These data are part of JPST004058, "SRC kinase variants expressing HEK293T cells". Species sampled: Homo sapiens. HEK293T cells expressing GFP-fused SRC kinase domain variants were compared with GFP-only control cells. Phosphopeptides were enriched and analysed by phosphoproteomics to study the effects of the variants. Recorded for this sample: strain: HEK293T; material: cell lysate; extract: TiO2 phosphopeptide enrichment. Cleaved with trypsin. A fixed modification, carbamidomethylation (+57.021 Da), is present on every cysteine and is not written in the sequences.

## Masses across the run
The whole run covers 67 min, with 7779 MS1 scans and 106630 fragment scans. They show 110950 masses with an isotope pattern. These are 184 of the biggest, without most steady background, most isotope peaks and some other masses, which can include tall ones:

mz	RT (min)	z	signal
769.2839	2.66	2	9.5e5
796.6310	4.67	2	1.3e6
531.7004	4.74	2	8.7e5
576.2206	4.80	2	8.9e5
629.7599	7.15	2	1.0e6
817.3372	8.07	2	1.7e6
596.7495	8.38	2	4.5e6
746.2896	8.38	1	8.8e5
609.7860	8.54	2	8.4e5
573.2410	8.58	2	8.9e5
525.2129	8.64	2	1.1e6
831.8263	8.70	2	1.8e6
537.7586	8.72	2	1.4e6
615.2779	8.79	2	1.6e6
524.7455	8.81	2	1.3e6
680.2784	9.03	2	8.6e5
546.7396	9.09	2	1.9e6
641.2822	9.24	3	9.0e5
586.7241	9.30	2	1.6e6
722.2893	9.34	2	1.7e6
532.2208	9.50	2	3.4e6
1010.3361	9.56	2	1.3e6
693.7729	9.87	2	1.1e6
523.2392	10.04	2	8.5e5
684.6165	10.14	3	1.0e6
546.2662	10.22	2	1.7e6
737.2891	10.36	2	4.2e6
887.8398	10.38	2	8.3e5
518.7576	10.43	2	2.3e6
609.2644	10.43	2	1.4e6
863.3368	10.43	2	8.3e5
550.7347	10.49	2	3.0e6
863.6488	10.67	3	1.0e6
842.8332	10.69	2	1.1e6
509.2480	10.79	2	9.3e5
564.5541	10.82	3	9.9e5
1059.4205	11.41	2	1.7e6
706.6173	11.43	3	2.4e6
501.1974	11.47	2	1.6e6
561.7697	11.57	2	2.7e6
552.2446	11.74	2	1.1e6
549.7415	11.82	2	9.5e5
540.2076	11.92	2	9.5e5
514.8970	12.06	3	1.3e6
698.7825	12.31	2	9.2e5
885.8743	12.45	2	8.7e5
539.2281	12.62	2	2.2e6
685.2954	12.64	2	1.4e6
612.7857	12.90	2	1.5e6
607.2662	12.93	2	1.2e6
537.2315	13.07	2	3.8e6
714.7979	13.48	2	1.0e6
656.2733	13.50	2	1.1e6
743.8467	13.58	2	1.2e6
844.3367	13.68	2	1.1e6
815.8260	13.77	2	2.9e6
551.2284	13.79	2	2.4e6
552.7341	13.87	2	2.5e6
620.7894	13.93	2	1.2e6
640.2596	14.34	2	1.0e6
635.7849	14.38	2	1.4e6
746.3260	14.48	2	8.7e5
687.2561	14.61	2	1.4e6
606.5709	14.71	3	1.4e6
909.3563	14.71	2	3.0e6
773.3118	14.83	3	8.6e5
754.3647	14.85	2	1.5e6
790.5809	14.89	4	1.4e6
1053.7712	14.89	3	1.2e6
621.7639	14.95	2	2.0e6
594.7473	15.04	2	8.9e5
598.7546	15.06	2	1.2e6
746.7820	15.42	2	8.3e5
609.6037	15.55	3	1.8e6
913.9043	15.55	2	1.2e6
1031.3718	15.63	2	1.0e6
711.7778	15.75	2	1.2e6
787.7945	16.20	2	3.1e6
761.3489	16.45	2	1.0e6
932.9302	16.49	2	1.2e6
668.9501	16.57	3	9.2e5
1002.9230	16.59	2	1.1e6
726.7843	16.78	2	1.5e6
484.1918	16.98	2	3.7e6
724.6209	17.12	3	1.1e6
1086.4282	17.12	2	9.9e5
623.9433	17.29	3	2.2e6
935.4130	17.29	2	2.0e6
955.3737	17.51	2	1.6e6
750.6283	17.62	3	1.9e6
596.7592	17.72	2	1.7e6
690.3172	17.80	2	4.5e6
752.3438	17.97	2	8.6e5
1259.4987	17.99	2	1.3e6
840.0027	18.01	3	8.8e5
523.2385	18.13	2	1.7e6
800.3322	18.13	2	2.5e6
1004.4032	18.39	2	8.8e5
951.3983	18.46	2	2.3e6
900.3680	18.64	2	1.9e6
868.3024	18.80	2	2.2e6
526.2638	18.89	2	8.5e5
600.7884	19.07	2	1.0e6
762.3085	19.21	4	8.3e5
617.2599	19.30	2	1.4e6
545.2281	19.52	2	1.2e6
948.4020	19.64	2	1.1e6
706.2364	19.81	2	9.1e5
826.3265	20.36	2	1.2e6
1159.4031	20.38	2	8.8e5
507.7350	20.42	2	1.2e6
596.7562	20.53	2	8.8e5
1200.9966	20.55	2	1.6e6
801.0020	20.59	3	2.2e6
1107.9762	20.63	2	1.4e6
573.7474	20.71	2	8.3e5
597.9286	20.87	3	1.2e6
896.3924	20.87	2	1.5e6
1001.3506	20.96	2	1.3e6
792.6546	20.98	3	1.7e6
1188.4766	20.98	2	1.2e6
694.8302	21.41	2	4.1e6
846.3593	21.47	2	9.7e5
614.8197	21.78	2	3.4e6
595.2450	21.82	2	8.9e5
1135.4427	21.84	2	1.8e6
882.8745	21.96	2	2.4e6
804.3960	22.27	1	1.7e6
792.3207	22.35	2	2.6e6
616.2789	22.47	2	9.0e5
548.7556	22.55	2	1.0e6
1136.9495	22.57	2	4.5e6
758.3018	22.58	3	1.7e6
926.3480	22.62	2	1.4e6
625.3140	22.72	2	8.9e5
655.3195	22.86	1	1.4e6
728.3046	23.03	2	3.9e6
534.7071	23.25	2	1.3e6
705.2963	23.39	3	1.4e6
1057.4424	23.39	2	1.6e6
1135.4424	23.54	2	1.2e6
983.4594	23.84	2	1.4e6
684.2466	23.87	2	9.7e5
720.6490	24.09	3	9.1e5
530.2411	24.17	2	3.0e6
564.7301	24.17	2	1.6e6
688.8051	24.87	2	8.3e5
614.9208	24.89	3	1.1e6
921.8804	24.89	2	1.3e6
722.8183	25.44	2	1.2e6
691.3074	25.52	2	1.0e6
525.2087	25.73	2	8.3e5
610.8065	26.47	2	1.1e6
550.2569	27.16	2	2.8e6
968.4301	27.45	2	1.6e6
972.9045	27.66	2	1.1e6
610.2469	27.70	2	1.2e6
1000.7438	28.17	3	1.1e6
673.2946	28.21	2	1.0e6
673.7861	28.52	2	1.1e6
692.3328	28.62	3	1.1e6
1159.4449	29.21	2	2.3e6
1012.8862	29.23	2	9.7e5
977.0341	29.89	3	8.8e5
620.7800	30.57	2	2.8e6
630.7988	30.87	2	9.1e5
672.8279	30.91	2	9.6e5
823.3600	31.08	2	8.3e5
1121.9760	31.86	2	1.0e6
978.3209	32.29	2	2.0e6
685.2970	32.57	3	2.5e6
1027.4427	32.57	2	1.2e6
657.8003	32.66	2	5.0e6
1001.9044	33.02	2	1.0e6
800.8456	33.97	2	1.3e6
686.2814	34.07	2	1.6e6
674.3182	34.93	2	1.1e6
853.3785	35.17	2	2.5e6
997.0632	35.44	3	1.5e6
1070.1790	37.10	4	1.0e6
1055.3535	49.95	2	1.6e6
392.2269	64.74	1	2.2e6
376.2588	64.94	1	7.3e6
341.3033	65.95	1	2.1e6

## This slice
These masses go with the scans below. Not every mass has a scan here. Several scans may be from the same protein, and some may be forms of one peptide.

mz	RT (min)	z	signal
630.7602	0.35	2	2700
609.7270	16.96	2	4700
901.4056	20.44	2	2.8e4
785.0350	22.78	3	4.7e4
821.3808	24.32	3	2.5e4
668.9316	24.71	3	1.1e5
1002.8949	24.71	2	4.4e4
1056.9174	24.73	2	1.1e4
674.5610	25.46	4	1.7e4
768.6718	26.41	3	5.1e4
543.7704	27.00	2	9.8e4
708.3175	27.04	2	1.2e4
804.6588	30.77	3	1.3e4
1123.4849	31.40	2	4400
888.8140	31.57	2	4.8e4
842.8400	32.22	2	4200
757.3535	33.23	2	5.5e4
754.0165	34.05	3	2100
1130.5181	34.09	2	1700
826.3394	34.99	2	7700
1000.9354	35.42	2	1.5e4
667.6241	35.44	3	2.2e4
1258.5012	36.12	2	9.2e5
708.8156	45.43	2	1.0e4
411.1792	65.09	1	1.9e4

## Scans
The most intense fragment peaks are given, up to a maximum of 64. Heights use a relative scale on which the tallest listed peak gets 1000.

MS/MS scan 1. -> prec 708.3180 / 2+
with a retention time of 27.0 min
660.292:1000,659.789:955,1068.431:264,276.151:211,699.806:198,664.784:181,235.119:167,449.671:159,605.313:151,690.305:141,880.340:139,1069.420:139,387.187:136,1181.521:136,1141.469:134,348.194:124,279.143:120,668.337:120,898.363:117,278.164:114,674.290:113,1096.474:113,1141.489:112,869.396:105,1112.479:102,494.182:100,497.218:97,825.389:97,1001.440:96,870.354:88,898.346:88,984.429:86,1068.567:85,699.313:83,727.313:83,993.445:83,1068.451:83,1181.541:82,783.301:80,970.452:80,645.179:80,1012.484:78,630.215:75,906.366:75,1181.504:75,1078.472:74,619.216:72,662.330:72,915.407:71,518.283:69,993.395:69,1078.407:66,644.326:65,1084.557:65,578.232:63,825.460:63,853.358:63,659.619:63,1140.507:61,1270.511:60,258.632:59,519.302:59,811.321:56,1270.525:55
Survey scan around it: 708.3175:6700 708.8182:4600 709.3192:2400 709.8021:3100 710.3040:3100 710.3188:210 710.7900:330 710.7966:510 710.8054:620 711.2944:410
Marked peaks: 276.151 = y2 +EK | 518.283 = y4 +LE | 605.313 = y5 +S | 662.330 = y6 +G | 825.389 = y7 +Y | 1068.431 = y8 +Y[Phospho] | 1181.521 = y9 +I | 659.789 = y10(2+) +H | 235.119 = b2 +PH | 811.321 = b6 | 898.346 = b7 +S | 449.671 = b7(2+) | 387.187 = y3-H2O | 644.326 = y6-H2O | 880.340 = b7-H2O | 497.218 = b8-H2O(2+) | 870.354 = a7 | 699.313 = p-H2O(2+) | 699.806 = p-NH3(2+) | 494.182 = int(HIY[Phospho]) | 660.292 = y10(2+)+i
Putative peptide: PHIY[Phospho]YGSLEEK, 0.90; alternatively PHIYY[Phospho]GSLEEK, 0.10
These differ only in where the modification sits.
Source protein: U4/U6 small nuclear ribonucleoprotein Prp4 (PRPF4, O43172)

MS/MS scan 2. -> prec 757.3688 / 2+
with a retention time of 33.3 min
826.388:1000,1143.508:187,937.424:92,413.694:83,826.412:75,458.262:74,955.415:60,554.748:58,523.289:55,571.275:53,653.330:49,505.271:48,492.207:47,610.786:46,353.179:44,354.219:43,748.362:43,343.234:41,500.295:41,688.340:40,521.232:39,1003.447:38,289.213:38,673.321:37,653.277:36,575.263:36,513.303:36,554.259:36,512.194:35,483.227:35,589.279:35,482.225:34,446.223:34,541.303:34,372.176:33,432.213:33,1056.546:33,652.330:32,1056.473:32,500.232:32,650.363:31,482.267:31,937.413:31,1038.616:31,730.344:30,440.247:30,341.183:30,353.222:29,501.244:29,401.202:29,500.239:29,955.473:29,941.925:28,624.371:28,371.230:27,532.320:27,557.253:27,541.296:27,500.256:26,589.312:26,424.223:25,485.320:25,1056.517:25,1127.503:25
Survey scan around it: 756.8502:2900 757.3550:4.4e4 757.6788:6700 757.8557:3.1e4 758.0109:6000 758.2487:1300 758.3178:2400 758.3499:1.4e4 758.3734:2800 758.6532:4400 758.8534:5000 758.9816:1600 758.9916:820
Marked peaks: 826.388 = y6 | 413.694 = y6(2+) | 955.415 = y7 +E | 1056.473 = y8 +T | 1143.508 = y9 +S | 371.230 = b4 | 458.262 = b5 +S | 688.340 = b7 +TE | 937.413 = y7-H2O | 353.222 = b4-H2O | 440.247 = b5-H2O | 541.296 = b6-H2O | 343.234 = a4 | 748.362 = p-H2O(2+)
Putative peptide: AVSISTEPPTY[Phospho]LR, 0.90
Source protein: SWI/SNF-related matrix-associated actin-dependent regulator of chromatin subfamily B member 1 (SMARCB1, Q12824)

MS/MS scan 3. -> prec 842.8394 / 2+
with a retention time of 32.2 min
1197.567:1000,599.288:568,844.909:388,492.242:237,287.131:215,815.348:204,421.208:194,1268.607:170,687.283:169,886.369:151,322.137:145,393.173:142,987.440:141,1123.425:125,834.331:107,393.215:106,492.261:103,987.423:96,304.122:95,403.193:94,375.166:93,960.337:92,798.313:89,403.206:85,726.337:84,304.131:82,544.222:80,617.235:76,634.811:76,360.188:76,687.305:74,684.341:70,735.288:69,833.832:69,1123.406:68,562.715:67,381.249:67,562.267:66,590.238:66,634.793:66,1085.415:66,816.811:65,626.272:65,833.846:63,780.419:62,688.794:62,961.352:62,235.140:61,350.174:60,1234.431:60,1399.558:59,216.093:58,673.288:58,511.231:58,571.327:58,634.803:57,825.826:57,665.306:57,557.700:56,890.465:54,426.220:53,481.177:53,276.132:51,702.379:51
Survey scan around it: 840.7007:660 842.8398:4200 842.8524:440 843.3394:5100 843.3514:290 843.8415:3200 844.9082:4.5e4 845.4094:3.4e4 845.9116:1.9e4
Marked peaks: 960.337 = y6 | 1123.406 = y7 +Y | 735.288 = y10(2+) +AFQ | 216.093 = b2 +SQ | 287.131 = b3 +A | 562.267 = b5 +FQ | 1234.431 = y8-NH3 | 617.235 = y8-H2O(2+) | 833.832 = p-H2O(2+) | 834.331 = p-NH3(2+)
Putative peptide: SQAFQYY[Phospho]YESYR, 0.30; alternatively SQAFQYYYESY[Phospho]R, 0.25; alternatively SQAFQYYY[Phospho]ESYR, 0.25; alternatively other, 0.20
These differ only in where the modification sits.
Source protein: Intraflagellar transport protein 88 homolog (IFT88, Q13099)

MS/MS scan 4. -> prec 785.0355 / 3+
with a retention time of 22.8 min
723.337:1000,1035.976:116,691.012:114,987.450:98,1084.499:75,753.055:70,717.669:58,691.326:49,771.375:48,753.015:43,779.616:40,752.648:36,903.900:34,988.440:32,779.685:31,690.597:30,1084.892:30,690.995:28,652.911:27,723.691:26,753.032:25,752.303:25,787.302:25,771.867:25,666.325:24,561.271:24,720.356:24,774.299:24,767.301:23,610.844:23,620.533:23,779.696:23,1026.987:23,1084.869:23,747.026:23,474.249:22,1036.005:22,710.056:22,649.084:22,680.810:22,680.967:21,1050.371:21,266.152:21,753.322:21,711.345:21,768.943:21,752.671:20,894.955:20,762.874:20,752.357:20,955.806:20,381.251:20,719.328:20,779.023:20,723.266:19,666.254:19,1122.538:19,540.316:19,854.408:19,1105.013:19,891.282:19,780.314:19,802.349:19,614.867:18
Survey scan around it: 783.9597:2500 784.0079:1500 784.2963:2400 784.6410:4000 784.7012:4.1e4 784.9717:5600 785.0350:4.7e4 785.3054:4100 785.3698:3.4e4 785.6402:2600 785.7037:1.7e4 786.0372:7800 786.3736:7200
Marked peaks: 1084.499 = y20(2+) | 723.337 = y20(3+) | 474.249 = b10-H2O(2+) | 779.023 = p-NH3(3+)
Putative peptide: SPGRPTQGALGEQQDLS[Phospho]NTTSK via the M+1 peak, 0.25; alternatively SPGRPTQGALGEQQDLSNTTS[Phospho]K via the M+1 peak, 0.15; alternatively S[Phospho]PGRPTQGALGEQQDLSNTTSK via the M+1 peak, 0.10; alternatively SPGRPTQGALGEQQDLSNT[Phospho]TSK via the M+1 peak, 0.05; alternatively other, 0.45
These differ only in where the modification sits.
Source protein: Transcriptional activator GLI3 (GLI3, P10071), if the peptide is right

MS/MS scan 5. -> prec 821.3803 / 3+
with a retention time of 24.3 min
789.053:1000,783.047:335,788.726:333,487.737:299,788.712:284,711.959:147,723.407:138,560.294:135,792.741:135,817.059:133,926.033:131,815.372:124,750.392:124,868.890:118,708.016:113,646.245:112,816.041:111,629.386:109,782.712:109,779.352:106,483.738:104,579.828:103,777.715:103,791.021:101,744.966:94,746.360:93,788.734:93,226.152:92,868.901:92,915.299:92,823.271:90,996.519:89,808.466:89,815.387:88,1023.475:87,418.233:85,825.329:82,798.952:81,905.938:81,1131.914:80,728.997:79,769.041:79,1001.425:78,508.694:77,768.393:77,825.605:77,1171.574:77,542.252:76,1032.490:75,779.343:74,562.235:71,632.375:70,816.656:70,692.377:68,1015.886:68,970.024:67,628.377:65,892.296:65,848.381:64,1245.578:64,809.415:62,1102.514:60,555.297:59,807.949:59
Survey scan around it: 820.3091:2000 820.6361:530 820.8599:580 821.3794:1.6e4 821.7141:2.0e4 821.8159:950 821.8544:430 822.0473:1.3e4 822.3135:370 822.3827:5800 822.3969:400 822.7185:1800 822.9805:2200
Marked peaks: 418.233 = y3 +RDK | 628.377 = y5 +PL | 560.294 = y9(2+) | 905.938 = y15(2+) | 848.381 = b8 | 1245.578 = b12-H3PO4 | 868.890 = b16-H3PO4(2+) | 788.726 = p-H3PO4(3+) | 815.372 = p-H2O(3+)
Putative peptide: SGTT[Phospho]PKPVINST[Phospho]PGRT[Phospho]PLRDK, 0.25; alternatively SGTT[Phospho]PKPVINS[Phospho]TPGRT[Phospho]PLRDK, 0.15; alternatively S[Phospho]GTTPKPVINST[Phospho]PGRT[Phospho]PLRDK, 0.10; alternatively S[Phospho]GTTPKPVINS[Phospho]TPGRT[Phospho]PLRDK, 0.05; alternatively other, 0.45
These differ only in where the modification sits.
Source protein: Cell division cycle 5-like protein (CDC5L, Q99459), if the peptide is right

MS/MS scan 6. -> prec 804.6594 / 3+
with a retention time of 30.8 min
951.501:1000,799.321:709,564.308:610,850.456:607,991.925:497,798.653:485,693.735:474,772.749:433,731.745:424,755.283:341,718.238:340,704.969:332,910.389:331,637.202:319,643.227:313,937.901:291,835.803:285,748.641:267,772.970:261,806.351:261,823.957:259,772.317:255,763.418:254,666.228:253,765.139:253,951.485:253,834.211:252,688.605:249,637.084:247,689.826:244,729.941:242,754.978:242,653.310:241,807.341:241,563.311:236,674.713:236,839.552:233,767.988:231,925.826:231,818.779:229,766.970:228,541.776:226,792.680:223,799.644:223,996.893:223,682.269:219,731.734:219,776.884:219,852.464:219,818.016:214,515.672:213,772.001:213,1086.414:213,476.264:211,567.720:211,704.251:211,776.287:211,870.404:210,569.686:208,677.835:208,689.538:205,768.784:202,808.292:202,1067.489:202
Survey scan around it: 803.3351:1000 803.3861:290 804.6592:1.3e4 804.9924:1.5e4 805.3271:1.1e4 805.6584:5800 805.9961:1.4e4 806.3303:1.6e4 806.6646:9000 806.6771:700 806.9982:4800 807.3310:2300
Marked peaks: 476.264 = y4 | 563.311 = y5 +S | 763.418 = y7 +SL | 850.456 = y8 +S | 951.501 = y9 +T | 541.776 = y10(2+) +M | 637.202 = b10(2+) | 772.749 = b13-H2O(2+) | 776.287 = b14-H3PO4(2+) | 772.001 = p-H3PO4(3+) | 798.653 = p-H2O(3+)
Putative peptide: NKSES[Phospho]QCDEDGMTSSLSESLK, 0.55; alternatively NKS[Phospho]ESQCDEDGMTSSLSESLK, 0.35
These differ only in where the modification sits.
Source protein: Hamartin (TSC1, Q92574)

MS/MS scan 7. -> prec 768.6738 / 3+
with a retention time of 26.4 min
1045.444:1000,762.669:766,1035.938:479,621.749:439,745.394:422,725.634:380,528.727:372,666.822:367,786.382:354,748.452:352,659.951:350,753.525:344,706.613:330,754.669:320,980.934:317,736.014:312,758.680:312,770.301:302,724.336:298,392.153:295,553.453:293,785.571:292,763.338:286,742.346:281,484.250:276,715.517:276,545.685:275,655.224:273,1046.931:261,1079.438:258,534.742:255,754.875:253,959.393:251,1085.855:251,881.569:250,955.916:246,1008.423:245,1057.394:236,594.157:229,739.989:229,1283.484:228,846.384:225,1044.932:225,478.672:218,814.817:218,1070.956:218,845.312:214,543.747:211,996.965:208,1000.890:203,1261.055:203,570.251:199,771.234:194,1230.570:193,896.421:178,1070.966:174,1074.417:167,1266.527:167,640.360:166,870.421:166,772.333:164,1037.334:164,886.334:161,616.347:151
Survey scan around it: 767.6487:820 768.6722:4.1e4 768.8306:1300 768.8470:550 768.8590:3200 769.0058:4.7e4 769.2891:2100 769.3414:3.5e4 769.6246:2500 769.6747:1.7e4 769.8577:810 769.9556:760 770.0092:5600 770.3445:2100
Marked peaks: 1230.570 = y10 | 1044.932 = y16(2+) | 845.312 = b6 | 1074.417 = b8 +QT | 1079.438 = b17(2+) | 1035.938 = y16-H2O(2+) | 478.672 = b7-NH3(2+) | 1057.394 = b8-NH3 | 621.749 = b9-H2O(2+) | 1070.956 = b17-NH3(2+) | 736.014 = p-H3PO4(3+) | 762.669 = p-H2O(3+)
Putative peptide: SKEEY[Phospho]QQTWYHEGPNSLK, 0.60; alternatively other, 0.40
Source protein: U4/U6 small nuclear ribonucleoprotein Prp4 (PRPF4, O43172), if the peptide is right

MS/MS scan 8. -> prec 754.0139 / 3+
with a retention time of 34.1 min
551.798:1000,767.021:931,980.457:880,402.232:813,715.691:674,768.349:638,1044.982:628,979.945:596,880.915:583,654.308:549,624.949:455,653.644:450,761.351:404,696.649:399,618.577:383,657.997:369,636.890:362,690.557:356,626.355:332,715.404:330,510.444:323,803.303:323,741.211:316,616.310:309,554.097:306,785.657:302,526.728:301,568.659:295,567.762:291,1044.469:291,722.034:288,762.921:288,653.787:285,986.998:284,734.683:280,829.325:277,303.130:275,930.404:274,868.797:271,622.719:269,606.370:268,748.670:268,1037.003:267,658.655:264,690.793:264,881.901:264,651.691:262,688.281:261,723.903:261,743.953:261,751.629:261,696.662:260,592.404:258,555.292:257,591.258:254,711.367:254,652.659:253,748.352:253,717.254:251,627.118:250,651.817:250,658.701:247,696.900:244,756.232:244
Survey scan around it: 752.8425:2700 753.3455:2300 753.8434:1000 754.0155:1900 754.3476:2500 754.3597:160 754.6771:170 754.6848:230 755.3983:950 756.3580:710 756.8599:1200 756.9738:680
Marked peaks: 402.232 = y4 | 551.798 = y10(2+) | 881.901 = y15(2+) | 979.945 = y17(2+) +PV | 1044.469 = y18(2+) +E | 696.649 = y18(3+) | 626.355 = b6 | 880.915 = b16-H3PO4(2+) | 748.352 = p-NH3(3+)
Putative peptide: TAEPVKS[Phospho]PTS[Phospho]PTQNLFPASK, 0.55; alternatively TAEPVKS[Phospho]PT[Phospho]SPTQNLFPASK, 0.15; alternatively TAEPVKS[Phospho]PTSPT[Phospho]QNLFPASK, 0.05; alternatively TAEPVKSPT[Phospho]S[Phospho]PTQNLFPASK, 0.05; alternatively other, 0.20
These differ only in where the modification sits.
Source protein: Transcription factor SOX-6 (SOX6, P35712)

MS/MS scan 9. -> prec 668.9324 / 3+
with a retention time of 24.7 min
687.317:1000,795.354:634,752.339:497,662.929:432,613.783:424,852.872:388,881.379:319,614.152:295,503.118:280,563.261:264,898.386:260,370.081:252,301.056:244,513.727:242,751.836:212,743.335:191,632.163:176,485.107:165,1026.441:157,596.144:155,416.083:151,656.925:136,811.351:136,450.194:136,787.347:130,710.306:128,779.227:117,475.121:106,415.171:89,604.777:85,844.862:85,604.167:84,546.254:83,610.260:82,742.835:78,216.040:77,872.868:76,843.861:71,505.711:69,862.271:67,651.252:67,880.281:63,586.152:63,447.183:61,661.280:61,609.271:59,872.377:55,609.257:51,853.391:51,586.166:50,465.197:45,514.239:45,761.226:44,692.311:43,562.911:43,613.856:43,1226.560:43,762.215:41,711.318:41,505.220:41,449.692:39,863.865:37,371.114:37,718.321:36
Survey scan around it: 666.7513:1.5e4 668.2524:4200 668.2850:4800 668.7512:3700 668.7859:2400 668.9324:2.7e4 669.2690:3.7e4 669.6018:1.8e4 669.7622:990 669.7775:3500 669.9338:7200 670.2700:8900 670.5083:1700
Marked peaks: 415.171 = y3 +CVH | 609.257 = y5 +GH | 710.306 = y6 +T | 811.351 = y7 +T | 898.386 = y8 +S | 449.692 = y8(2+) | 1026.441 = y9 +Q | 513.727 = y9(2+) | 563.261 = y10(2+) +V | 1226.560 = y11 +T | 613.783 = y11(2+) | 687.317 = y12(2+) +F | 751.836 = y13(2+) +E | 795.354 = y14(2+) +S | 852.872 = y15(2+) +D | 881.379 = y16(2+) +G | 301.056 = b2 +Y[Phospho]G | 416.083 = b3 +D | 503.118 = b4 +S | 632.163 = b5 +E | 779.227 = b6 +F | 880.281 = b7 +T | 604.777 = y11-H2O(2+) | 742.835 = y13-H2O(2+) | 743.335 = y13-NH3(2+) | 843.861 = y15-H2O(2+) | 872.377 = y16-H2O(2+) | 872.868 = y16-NH3(2+) | 485.107 = b4-H2O | 614.152 = b5-H2O | 761.226 = b6-H2O | 862.271 = b7-H2O | 216.040 = a1 | 475.121 = a4 | 604.167 = a5 | 662.929 = p-H2O(3+) | 465.197 = int(SEFT)
Putative peptide: Y[Phospho]GDSEFTVQSTTGHCVH, 0.99
Source protein: Heterogeneous nuclear ribonucleoprotein F (HNRNPF, P52597)

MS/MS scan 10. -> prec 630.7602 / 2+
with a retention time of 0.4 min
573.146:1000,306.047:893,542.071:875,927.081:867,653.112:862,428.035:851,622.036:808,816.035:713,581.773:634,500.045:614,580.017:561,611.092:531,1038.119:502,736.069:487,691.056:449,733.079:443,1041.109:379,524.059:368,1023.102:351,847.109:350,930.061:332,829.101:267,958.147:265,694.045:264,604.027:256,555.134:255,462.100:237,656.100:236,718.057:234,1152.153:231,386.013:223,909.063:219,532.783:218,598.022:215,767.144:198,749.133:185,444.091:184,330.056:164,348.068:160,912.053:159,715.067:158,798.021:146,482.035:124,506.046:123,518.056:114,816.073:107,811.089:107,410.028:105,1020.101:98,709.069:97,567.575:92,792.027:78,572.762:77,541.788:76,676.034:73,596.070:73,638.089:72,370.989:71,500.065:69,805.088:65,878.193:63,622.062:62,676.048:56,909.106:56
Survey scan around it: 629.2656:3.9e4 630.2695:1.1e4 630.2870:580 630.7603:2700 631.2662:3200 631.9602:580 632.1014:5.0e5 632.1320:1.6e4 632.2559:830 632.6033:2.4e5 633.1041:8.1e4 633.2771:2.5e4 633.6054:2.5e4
Marked peaks: none made
Putative peptide: no reliable match

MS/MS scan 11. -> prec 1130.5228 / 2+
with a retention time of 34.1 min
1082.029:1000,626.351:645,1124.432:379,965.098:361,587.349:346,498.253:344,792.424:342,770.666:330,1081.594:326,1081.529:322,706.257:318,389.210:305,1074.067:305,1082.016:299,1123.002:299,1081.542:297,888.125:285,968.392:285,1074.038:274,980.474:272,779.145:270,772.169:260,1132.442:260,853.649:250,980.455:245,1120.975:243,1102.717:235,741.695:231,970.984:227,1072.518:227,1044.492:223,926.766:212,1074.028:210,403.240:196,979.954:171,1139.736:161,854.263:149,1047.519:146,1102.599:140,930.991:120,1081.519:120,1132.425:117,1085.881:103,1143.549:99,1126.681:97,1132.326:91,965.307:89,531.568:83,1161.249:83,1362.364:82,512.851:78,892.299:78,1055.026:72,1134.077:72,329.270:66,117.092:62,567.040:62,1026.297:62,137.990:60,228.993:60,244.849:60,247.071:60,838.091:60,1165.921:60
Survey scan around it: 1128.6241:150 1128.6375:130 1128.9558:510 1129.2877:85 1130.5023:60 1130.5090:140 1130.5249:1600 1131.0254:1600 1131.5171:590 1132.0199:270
Marked peaks: 1102.599 = y10 | 979.954 = y17(2+) | 1044.492 = y18(2+) +E | 498.253 = b5 | 626.351 = b6 +K | 792.424 = b8-H3PO4 | 1081.529 = p-H3PO4(2+) | 980.455 = y17(2+)+i
Putative peptide: TAEPVKS[Phospho]PTS[Phospho]PTQNLFPASK, 0.65; alternatively TAEPVKS[Phospho]PT[Phospho]SPTQNLFPASK, 0.15; alternatively TAEPVKSPT[Phospho]S[Phospho]PTQNLFPASK, 0.05; alternatively other, 0.15
These differ only in where the modification sits.
Source protein: Transcription factor SOX-6 (SOX6, P35712)

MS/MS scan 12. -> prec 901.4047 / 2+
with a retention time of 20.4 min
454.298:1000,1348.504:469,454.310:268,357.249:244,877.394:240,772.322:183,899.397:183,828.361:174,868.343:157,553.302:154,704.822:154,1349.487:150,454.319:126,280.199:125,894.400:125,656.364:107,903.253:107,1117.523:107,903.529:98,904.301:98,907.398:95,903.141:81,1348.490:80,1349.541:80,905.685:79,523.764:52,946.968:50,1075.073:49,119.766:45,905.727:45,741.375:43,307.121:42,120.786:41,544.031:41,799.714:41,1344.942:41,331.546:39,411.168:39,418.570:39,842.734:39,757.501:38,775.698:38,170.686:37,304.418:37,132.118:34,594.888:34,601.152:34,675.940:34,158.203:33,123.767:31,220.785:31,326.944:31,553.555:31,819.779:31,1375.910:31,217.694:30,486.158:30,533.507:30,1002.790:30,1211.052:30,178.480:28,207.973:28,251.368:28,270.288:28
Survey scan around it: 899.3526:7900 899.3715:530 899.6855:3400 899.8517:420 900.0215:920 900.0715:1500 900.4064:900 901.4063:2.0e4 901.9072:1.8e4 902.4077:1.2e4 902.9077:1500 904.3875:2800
Marked peaks: 357.249 = y3 +PLK | 454.298 = y4 +P | 656.364 = y6 +SD | 1348.504 = b11 | 828.361 = b14(2+) +PPL
Putative peptide: S[Phospho]SQEEVRSYSDPPLK, 0.35; alternatively SSQEEVRSY[Phospho]SDPPLK, 0.30; alternatively SSQEEVRS[Phospho]YSDPPLK, 0.15; alternatively other, 0.20
These differ only in where the modification sits.
Source protein: Heterogeneous nuclear ribonucleoprotein F (HNRNPF, P52597)

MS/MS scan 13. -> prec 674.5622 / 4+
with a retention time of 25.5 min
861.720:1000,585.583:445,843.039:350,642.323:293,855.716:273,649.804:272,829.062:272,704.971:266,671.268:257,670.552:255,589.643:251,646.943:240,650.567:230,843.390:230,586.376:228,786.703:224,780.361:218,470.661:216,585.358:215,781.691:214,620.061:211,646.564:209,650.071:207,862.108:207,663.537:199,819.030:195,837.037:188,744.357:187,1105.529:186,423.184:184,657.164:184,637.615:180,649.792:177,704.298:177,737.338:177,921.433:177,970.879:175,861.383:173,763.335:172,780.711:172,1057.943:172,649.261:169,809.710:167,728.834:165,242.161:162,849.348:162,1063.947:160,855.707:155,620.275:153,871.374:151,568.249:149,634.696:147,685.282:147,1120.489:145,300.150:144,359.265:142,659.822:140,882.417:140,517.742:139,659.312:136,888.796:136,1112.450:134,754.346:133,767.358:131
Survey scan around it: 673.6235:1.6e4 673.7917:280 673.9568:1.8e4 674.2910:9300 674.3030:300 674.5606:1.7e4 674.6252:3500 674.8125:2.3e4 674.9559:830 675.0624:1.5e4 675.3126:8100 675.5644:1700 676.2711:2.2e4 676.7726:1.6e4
Marked peaks: 359.265 = y3 +IVK | 585.358 = y5 +PE | 1105.529 = y20(2+) | 780.361 = y21(3+) +E | 861.383 = y24(3+) +GAD | 737.338 = b14(2+) | 646.943 = b18(3+) | 704.298 = b20(3+) +GD | 650.071 = p-H3PO4(4+)
Putative peptide: LGADESEEEGRRGSLS[Phospho]NAGDPEIVK, 0.70; alternatively LGADESEEEGRRGS[Phospho]LSNAGDPEIVK, 0.10; alternatively LGADES[Phospho]EEEGRRGSLSNAGDPEIVK, 0.10
These differ only in where the modification sits.
Source protein: Nardilysin (NRDC, O43847)

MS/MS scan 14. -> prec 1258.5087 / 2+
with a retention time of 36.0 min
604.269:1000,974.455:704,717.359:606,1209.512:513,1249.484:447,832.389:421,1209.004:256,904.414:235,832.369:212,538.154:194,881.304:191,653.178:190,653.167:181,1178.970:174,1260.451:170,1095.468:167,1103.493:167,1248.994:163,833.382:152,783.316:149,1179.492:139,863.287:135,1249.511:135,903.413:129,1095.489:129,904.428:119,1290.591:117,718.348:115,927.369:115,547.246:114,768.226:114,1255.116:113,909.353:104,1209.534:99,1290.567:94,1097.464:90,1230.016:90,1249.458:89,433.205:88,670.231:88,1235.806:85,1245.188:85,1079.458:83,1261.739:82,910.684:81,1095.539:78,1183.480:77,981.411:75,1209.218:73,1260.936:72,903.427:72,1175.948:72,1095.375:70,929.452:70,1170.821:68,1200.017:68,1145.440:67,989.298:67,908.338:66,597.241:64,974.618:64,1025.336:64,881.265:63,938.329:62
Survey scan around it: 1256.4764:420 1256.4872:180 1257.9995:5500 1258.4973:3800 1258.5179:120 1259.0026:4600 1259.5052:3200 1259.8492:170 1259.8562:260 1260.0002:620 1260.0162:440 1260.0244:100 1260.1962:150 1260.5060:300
Marked peaks: none made
Putative peptide: no confident match

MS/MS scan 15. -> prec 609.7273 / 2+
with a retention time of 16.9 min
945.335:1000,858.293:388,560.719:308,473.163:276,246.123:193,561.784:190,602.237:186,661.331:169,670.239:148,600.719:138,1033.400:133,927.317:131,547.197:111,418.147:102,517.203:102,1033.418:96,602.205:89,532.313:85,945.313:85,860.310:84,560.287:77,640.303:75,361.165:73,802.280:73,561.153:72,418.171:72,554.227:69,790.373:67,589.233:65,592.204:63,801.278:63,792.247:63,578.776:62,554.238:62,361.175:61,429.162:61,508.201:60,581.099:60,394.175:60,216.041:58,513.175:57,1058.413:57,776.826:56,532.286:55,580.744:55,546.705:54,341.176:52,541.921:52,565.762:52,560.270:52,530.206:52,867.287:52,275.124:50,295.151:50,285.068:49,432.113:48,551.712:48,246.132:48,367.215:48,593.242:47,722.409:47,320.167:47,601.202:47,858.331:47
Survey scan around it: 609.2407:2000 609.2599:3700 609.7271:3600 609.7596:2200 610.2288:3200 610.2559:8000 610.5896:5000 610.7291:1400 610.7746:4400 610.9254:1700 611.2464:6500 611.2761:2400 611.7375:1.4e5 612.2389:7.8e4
Marked peaks: 670.239 = y4 | 801.278 = y5 +M | 858.293 = y6 +G | 945.335 = y7 +S | 473.163 = y7(2+) | 1058.413 = y8 +L | 418.171 = b4 | 792.247 = b6 +MY[Phospho] | 295.151 = y2-NH3 | 927.317 = y7-H2O | 246.123 = a2 | 600.719 = p-H2O(2+) | 601.202 = p-NH3(2+) | 216.041 = Y(ph) immonium
Putative peptide: CLSGMY[Phospho]DHR, 0.99
Source protein: Heterogeneous nuclear ribonucleoprotein F (HNRNPF, P52597)

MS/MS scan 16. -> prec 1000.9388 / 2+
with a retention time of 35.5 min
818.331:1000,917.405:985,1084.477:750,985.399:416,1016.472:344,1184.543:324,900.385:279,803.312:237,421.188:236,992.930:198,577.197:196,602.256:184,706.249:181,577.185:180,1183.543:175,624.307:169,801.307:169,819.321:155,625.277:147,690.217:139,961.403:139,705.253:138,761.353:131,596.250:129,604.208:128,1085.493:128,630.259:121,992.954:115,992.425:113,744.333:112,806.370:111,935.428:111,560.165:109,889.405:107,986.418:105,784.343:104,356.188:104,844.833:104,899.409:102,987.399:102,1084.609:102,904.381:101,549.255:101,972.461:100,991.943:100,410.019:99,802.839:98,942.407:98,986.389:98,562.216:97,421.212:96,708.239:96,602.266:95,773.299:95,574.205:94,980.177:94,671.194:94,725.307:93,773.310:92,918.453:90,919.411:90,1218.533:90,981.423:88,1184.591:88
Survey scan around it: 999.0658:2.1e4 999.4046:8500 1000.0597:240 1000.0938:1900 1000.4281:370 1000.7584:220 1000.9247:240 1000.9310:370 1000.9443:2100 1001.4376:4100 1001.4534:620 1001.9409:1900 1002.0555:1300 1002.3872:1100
Marked peaks: 421.188 = y3 +MDR | 985.399 = y8 | 1084.477 = y9 +V | 1183.543 = y10 +V | 577.197 = b5 | 705.253 = b6 +Q | 818.331 = b7 +I | 917.405 = b8 +V | 1016.472 = b9 +V | 1218.533 = b11 +SD | 602.266 = y5-H2O | 761.353 = y13-NH3(2+) | 560.165 = b5-NH3 | 801.307 = b7-NH3 | 900.385 = b8-NH3 | 1085.493 = b10-H2O | 889.405 = a8 | 991.943 = p-H2O(2+) | 992.425 = p-NH3(2+) | 992.930 = p-NH3(2+)+i
Putative peptide: TDMDNQIVVSDYAQMDR, 0.99
Source protein: T-complex protein 1 subunit delta (CCT4, P50991)

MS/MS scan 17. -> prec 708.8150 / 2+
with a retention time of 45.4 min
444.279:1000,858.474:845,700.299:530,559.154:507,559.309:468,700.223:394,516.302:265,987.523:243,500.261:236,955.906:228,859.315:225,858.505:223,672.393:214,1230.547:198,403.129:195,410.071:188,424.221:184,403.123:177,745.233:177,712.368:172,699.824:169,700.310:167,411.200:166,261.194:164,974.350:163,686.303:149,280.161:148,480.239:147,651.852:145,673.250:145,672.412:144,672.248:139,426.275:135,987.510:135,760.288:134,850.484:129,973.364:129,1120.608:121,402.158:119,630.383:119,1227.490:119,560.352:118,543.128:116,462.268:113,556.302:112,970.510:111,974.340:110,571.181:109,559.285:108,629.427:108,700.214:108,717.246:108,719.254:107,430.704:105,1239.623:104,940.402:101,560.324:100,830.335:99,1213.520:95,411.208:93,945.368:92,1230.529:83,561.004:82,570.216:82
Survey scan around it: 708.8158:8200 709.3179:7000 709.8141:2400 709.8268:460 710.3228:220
Marked peaks: 444.279 = y4 | 559.309 = y5 +D | 280.161 = y5(2+) | 672.393 = y6 +L | 858.474 = y7 +W | 987.510 = y8 +E | 1230.547 = y9 +Y[Phospho] | 559.154 = b3 +WY[Phospho]E | 745.233 = b4 +W | 973.364 = b6 +LD | 426.275 = y4-H2O | 1213.520 = y9-NH3 | 717.246 = a4 | 700.299 = p-NH3(2+)
Putative peptide: WY[Phospho]EWLDPSIK, 0.99
Source protein: Cell division cycle 5-like protein (CDC5L, Q99459)

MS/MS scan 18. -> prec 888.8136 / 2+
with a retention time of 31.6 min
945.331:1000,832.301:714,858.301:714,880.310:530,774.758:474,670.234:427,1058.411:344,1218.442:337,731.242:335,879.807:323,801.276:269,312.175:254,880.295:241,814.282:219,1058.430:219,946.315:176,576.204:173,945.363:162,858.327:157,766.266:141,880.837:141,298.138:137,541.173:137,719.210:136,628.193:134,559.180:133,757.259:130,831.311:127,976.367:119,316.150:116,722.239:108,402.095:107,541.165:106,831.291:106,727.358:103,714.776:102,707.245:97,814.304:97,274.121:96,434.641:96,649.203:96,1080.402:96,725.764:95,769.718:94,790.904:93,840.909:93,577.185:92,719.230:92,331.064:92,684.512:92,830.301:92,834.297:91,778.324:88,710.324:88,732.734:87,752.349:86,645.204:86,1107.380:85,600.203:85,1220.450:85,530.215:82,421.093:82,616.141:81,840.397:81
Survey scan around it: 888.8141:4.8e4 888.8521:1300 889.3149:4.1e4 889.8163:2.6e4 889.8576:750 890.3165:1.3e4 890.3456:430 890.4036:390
Relative to scan 15, the neutral mass is about 558.17 Da heavier. Shared peaks include that scan's y4, y5, y6, y7 and y8.
Marked peaks: 312.175 = y2 +HR | 670.234 = y4 +Y[Phospho]D | 801.276 = y5 +M | 858.301 = y6 +G | 945.331 = y7 +S | 1058.411 = y8 +L | 1218.442 = y9 +C | 731.242 = y10(2+) +Y[Phospho] | 774.758 = y11(2+) +S | 831.291 = y12(2+) +L | 316.150 = b3 +DLS | 559.180 = b4 +Y[Phospho] | 719.210 = b5 +C | 832.301 = b6 +L | 976.367 = b8 +SG | 1107.380 = b9 +M | 722.239 = y10-H2O(2+) | 298.138 = b3-H2O | 541.173 = b4-H2O | 814.282 = b6-H2O | 879.807 = p-H2O(2+) | 880.295 = p-NH3(2+) | 274.121 = int(CL) | 880.310 = p-H2O(2+)+i
Putative peptide: DLSY[Phospho]CLSGMY[Phospho]DHR, 0.99
Source protein: Heterogeneous nuclear ribonucleoprotein F (HNRNPF, P52597)

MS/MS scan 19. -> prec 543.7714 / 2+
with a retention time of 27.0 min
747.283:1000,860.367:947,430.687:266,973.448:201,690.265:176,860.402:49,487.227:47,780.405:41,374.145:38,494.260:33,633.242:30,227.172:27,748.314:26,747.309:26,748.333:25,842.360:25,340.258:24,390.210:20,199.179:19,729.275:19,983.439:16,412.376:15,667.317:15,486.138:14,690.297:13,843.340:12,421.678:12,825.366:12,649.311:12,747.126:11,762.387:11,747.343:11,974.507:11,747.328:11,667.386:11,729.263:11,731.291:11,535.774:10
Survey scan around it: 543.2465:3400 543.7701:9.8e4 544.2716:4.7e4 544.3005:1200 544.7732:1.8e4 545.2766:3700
Marked peaks: 390.210 = y3 +QSR | 633.242 = y4 +Y[Phospho] | 690.265 = y5 +G | 747.283 = y6 +G | 374.145 = y6(2+) | 860.367 = y7 +L | 430.687 = y7(2+) | 973.448 = y8 +L | 487.227 = y8(2+) | 227.172 = b2 +IL | 340.258 = b3 +L | 729.275 = y6-H2O | 842.360 = y7-H2O | 843.340 = y7-NH3 | 421.678 = y7-H2O(2+) | 199.179 = a2 | 486.138 = int(GGY[Phospho]Q)
Putative peptide: ILLGGY[Phospho]QSR, 0.99
Source protein: Cell division cycle 5-like protein (CDC5L, Q99459)

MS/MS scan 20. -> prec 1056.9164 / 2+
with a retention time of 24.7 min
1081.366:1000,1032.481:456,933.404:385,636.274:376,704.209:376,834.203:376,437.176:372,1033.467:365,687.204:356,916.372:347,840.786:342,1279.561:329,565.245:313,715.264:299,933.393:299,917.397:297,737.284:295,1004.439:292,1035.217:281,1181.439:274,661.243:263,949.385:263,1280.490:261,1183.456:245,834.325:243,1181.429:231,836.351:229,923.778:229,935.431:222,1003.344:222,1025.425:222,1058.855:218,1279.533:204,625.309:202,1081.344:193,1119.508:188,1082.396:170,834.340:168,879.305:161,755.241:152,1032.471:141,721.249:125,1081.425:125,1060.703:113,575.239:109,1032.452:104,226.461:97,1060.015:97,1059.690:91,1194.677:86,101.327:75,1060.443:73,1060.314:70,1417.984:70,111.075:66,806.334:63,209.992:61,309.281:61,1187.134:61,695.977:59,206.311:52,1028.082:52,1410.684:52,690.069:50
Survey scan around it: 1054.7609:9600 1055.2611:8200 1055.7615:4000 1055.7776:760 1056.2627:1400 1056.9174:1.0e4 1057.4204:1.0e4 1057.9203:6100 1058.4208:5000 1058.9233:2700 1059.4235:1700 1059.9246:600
Marked peaks: 437.176 = y3 +M[Oxidation]DR | 565.245 = y4 +Q | 636.274 = y5 +A | 879.305 = y6 +Y[Phospho] | 1081.366 = y8 +SD | 721.249 = b6 | 834.325 = b7 +I | 933.393 = b8 +V | 1032.471 = b9 +V | 1119.508 = b10 +S | 704.209 = b6-NH3 | 916.372 = b8-NH3 | 806.334 = a7
Putative peptide: TDM[Oxidation]DNQIVVSDY[Phospho]AQM[Oxidation]DR, 0.99
Source protein: T-complex protein 1 subunit delta (CCT4, P50991)

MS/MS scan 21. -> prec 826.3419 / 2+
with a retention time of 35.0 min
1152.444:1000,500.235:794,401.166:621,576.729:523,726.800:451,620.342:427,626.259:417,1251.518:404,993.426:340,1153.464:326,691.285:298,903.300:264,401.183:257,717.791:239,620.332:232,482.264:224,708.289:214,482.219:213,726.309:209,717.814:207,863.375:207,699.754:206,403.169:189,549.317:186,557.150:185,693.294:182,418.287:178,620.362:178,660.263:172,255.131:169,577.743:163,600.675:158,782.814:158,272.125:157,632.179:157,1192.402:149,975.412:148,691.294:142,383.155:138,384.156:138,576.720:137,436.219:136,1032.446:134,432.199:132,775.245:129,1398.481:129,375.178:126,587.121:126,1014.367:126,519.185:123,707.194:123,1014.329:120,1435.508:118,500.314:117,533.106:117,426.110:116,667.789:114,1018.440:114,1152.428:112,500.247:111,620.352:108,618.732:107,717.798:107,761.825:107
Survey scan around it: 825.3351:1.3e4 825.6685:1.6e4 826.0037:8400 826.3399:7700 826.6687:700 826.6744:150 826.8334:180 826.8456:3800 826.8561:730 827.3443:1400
Marked peaks: 549.317 = y5 | 620.342 = y6 +A | 863.375 = y7 +Y[Phospho] | 1152.444 = y9 +CE | 576.729 = y9(2+) | 1251.518 = y10 +V | 626.259 = y10(2+) | 726.309 = y12(2+) +AE | 761.825 = y13(2+) +A | 272.125 = b3 +EAA | 401.166 = b4 +E | 500.235 = b5 +V | 660.263 = b6 +C | 717.791 = y12-NH3(2+) | 383.155 = b4-H2O | 482.219 = b5-H2O | 1014.329 = b8-H2O | 632.179 = int(VCEY[Phospho])
Putative peptide: EAAEVCEY[Phospho]AMSLAK, 0.99
Source protein: HEAT repeat-containing protein 5B (HEATR5B, Q9P2D3)

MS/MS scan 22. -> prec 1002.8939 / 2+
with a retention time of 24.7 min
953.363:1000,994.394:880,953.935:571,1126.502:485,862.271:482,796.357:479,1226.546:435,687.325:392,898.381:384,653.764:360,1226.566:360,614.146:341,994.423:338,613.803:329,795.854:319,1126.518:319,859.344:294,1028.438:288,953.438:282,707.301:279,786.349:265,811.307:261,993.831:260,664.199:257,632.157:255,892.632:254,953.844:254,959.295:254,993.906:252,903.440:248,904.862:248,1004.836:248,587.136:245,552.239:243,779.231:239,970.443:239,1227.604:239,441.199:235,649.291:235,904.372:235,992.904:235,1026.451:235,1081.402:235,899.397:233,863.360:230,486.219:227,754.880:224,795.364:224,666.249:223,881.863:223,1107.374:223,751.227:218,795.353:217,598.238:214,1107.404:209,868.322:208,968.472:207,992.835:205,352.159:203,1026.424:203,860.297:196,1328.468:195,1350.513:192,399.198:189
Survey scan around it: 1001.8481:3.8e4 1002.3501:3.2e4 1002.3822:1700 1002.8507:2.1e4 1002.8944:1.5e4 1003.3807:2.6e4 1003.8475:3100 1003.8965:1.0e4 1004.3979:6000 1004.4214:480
Marked peaks: 552.239 = y4 | 898.381 = y8 | 1026.451 = y9 +Q | 1226.566 = y11 +TV | 687.325 = y12(2+) +F | 632.157 = b5 | 779.231 = b6 +F | 1107.404 = b9 +TVQ | 786.349 = y14-H3PO4(2+) | 614.146 = b5-H2O | 862.271 = b7-H2O | 993.906 = p-H2O(2+) | 994.394 = p-NH3(2+)
Putative peptide: YGDS[Phospho]EFTVQSTTGHCVH, 0.40; alternatively Y[Phospho]GDSEFTVQSTTGHCVH, 0.05; alternatively other, 0.55
These differ only in where the modification sits.
Source protein: Heterogeneous nuclear ribonucleoprotein F (HNRNPF, P52597), if the peptide is right

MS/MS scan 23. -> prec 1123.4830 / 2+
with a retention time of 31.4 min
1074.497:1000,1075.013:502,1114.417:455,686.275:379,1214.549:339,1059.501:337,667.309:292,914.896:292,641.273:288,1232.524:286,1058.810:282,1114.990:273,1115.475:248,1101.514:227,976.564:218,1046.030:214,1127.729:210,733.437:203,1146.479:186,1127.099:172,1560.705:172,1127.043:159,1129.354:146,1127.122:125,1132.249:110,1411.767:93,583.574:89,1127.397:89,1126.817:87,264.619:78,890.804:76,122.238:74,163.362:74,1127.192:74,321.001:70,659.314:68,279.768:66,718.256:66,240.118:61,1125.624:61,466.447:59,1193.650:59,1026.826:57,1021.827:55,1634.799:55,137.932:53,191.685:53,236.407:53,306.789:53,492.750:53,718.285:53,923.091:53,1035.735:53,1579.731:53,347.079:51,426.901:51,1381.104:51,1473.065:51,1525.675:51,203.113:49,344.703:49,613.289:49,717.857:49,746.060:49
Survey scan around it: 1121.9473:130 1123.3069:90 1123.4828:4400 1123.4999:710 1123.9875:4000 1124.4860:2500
Marked peaks: 686.275 = y6 | 1232.524 = y11 | 1214.549 = b12 | 1560.705 = b15 +CSV | 667.309 = b7-H2O | 1074.497 = p-H3PO4(2+) | 1114.990 = p-NH3(2+)
Putative peptide: GPLNSESSNQSLCSVGSLS[Phospho]DK, 0.45; alternatively GPLNSESSNQSLCSVGS[Phospho]LSDK, 0.15; alternatively other, 0.40
These differ only in where the modification sits.
Source protein: Isoform 3 of Serine/threonine-protein kinase tousled-like 2 (TLK2, Q86UE8-3) (or a close relative), if the peptide is right

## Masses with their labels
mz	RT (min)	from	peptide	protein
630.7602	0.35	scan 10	unknown	-
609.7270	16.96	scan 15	CLSGMY[Phospho]DHR	HNRNPF
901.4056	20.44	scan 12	S[Phospho]SQEEVRSYSDPPLK (site uncertain)	HNRNPF
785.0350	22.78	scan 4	SPGRPTQGALGEQQDLS[Phospho]NTTSK via the M+1 peak (only a guess)	GLI3, if the peptide is right
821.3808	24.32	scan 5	SGTT[Phospho]PKPVINST[Phospho]PGRT[Phospho]PLRDK (only a guess)	CDC5L, if the peptide is right
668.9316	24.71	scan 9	Y[Phospho]GDSEFTVQSTTGHCVH	HNRNPF
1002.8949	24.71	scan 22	YGDS[Phospho]EFTVQSTTGHCVH (only a guess)	HNRNPF, if the peptide is right
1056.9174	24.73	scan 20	TDM[Oxidation]DNQIVVSDY[Phospho]AQM[Oxidation]DR	CCT4
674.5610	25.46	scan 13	LGADESEEEGRRGSLS[Phospho]NAGDPEIVK (site uncertain)	NRDC
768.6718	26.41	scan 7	SKEEY[Phospho]QQTWYHEGPNSLK (uncertain)	PRPF4, if the peptide is right
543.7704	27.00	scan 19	ILLGGY[Phospho]QSR	CDC5L
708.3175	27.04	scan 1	PHIY[Phospho]YGSLEEK (site uncertain)	PRPF4
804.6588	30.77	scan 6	NKSES[Phospho]QCDEDGMTSSLSESLK (site uncertain)	TSC1
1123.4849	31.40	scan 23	GPLNSESSNQSLCSVGSLS[Phospho]DK (only a guess)	TLK2 (or a close relative), if the peptide is right
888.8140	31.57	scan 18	DLSY[Phospho]CLSGMY[Phospho]DHR	HNRNPF
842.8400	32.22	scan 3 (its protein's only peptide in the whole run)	SQAFQYY[Phospho]YESYR (site uncertain)	IFT88 (rests on one peptide)
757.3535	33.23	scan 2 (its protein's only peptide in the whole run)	AVSISTEPPTY[Phospho]LR	SMARCB1 (rests on one peptide)
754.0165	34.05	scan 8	TAEPVKS[Phospho]PTS[Phospho]PTQNLFPASK (site uncertain)	SOX6
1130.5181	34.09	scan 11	TAEPVKS[Phospho]PTS[Phospho]PTQNLFPASK (site uncertain)	SOX6
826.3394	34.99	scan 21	EAAEVCEY[Phospho]AMSLAK	HEATR5B
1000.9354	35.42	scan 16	TDMDNQIVVSDYAQMDR	CCT4
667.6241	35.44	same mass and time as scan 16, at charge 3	TDMDNQIVVSDYAQMDR	CCT4
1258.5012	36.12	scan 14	unknown	-
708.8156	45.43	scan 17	WY[Phospho]EWLDPSIK	CDC5L
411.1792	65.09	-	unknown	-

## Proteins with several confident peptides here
- Scans 9, 12, 15 and 18: 4 peptides of Heterogeneous nuclear ribonucleoprotein F (HNRNPF, P52597). These scans cover residues 186-200 and 263-292 of its 415 residues. Scan 22 may belong here too.
- Scans 17 and 19: 2 peptides of Cell division cycle 5-like protein (CDC5L, Q99459). These scans cover residues 50-59 and 719-727 of its 802 residues. Scan 5 may belong here too.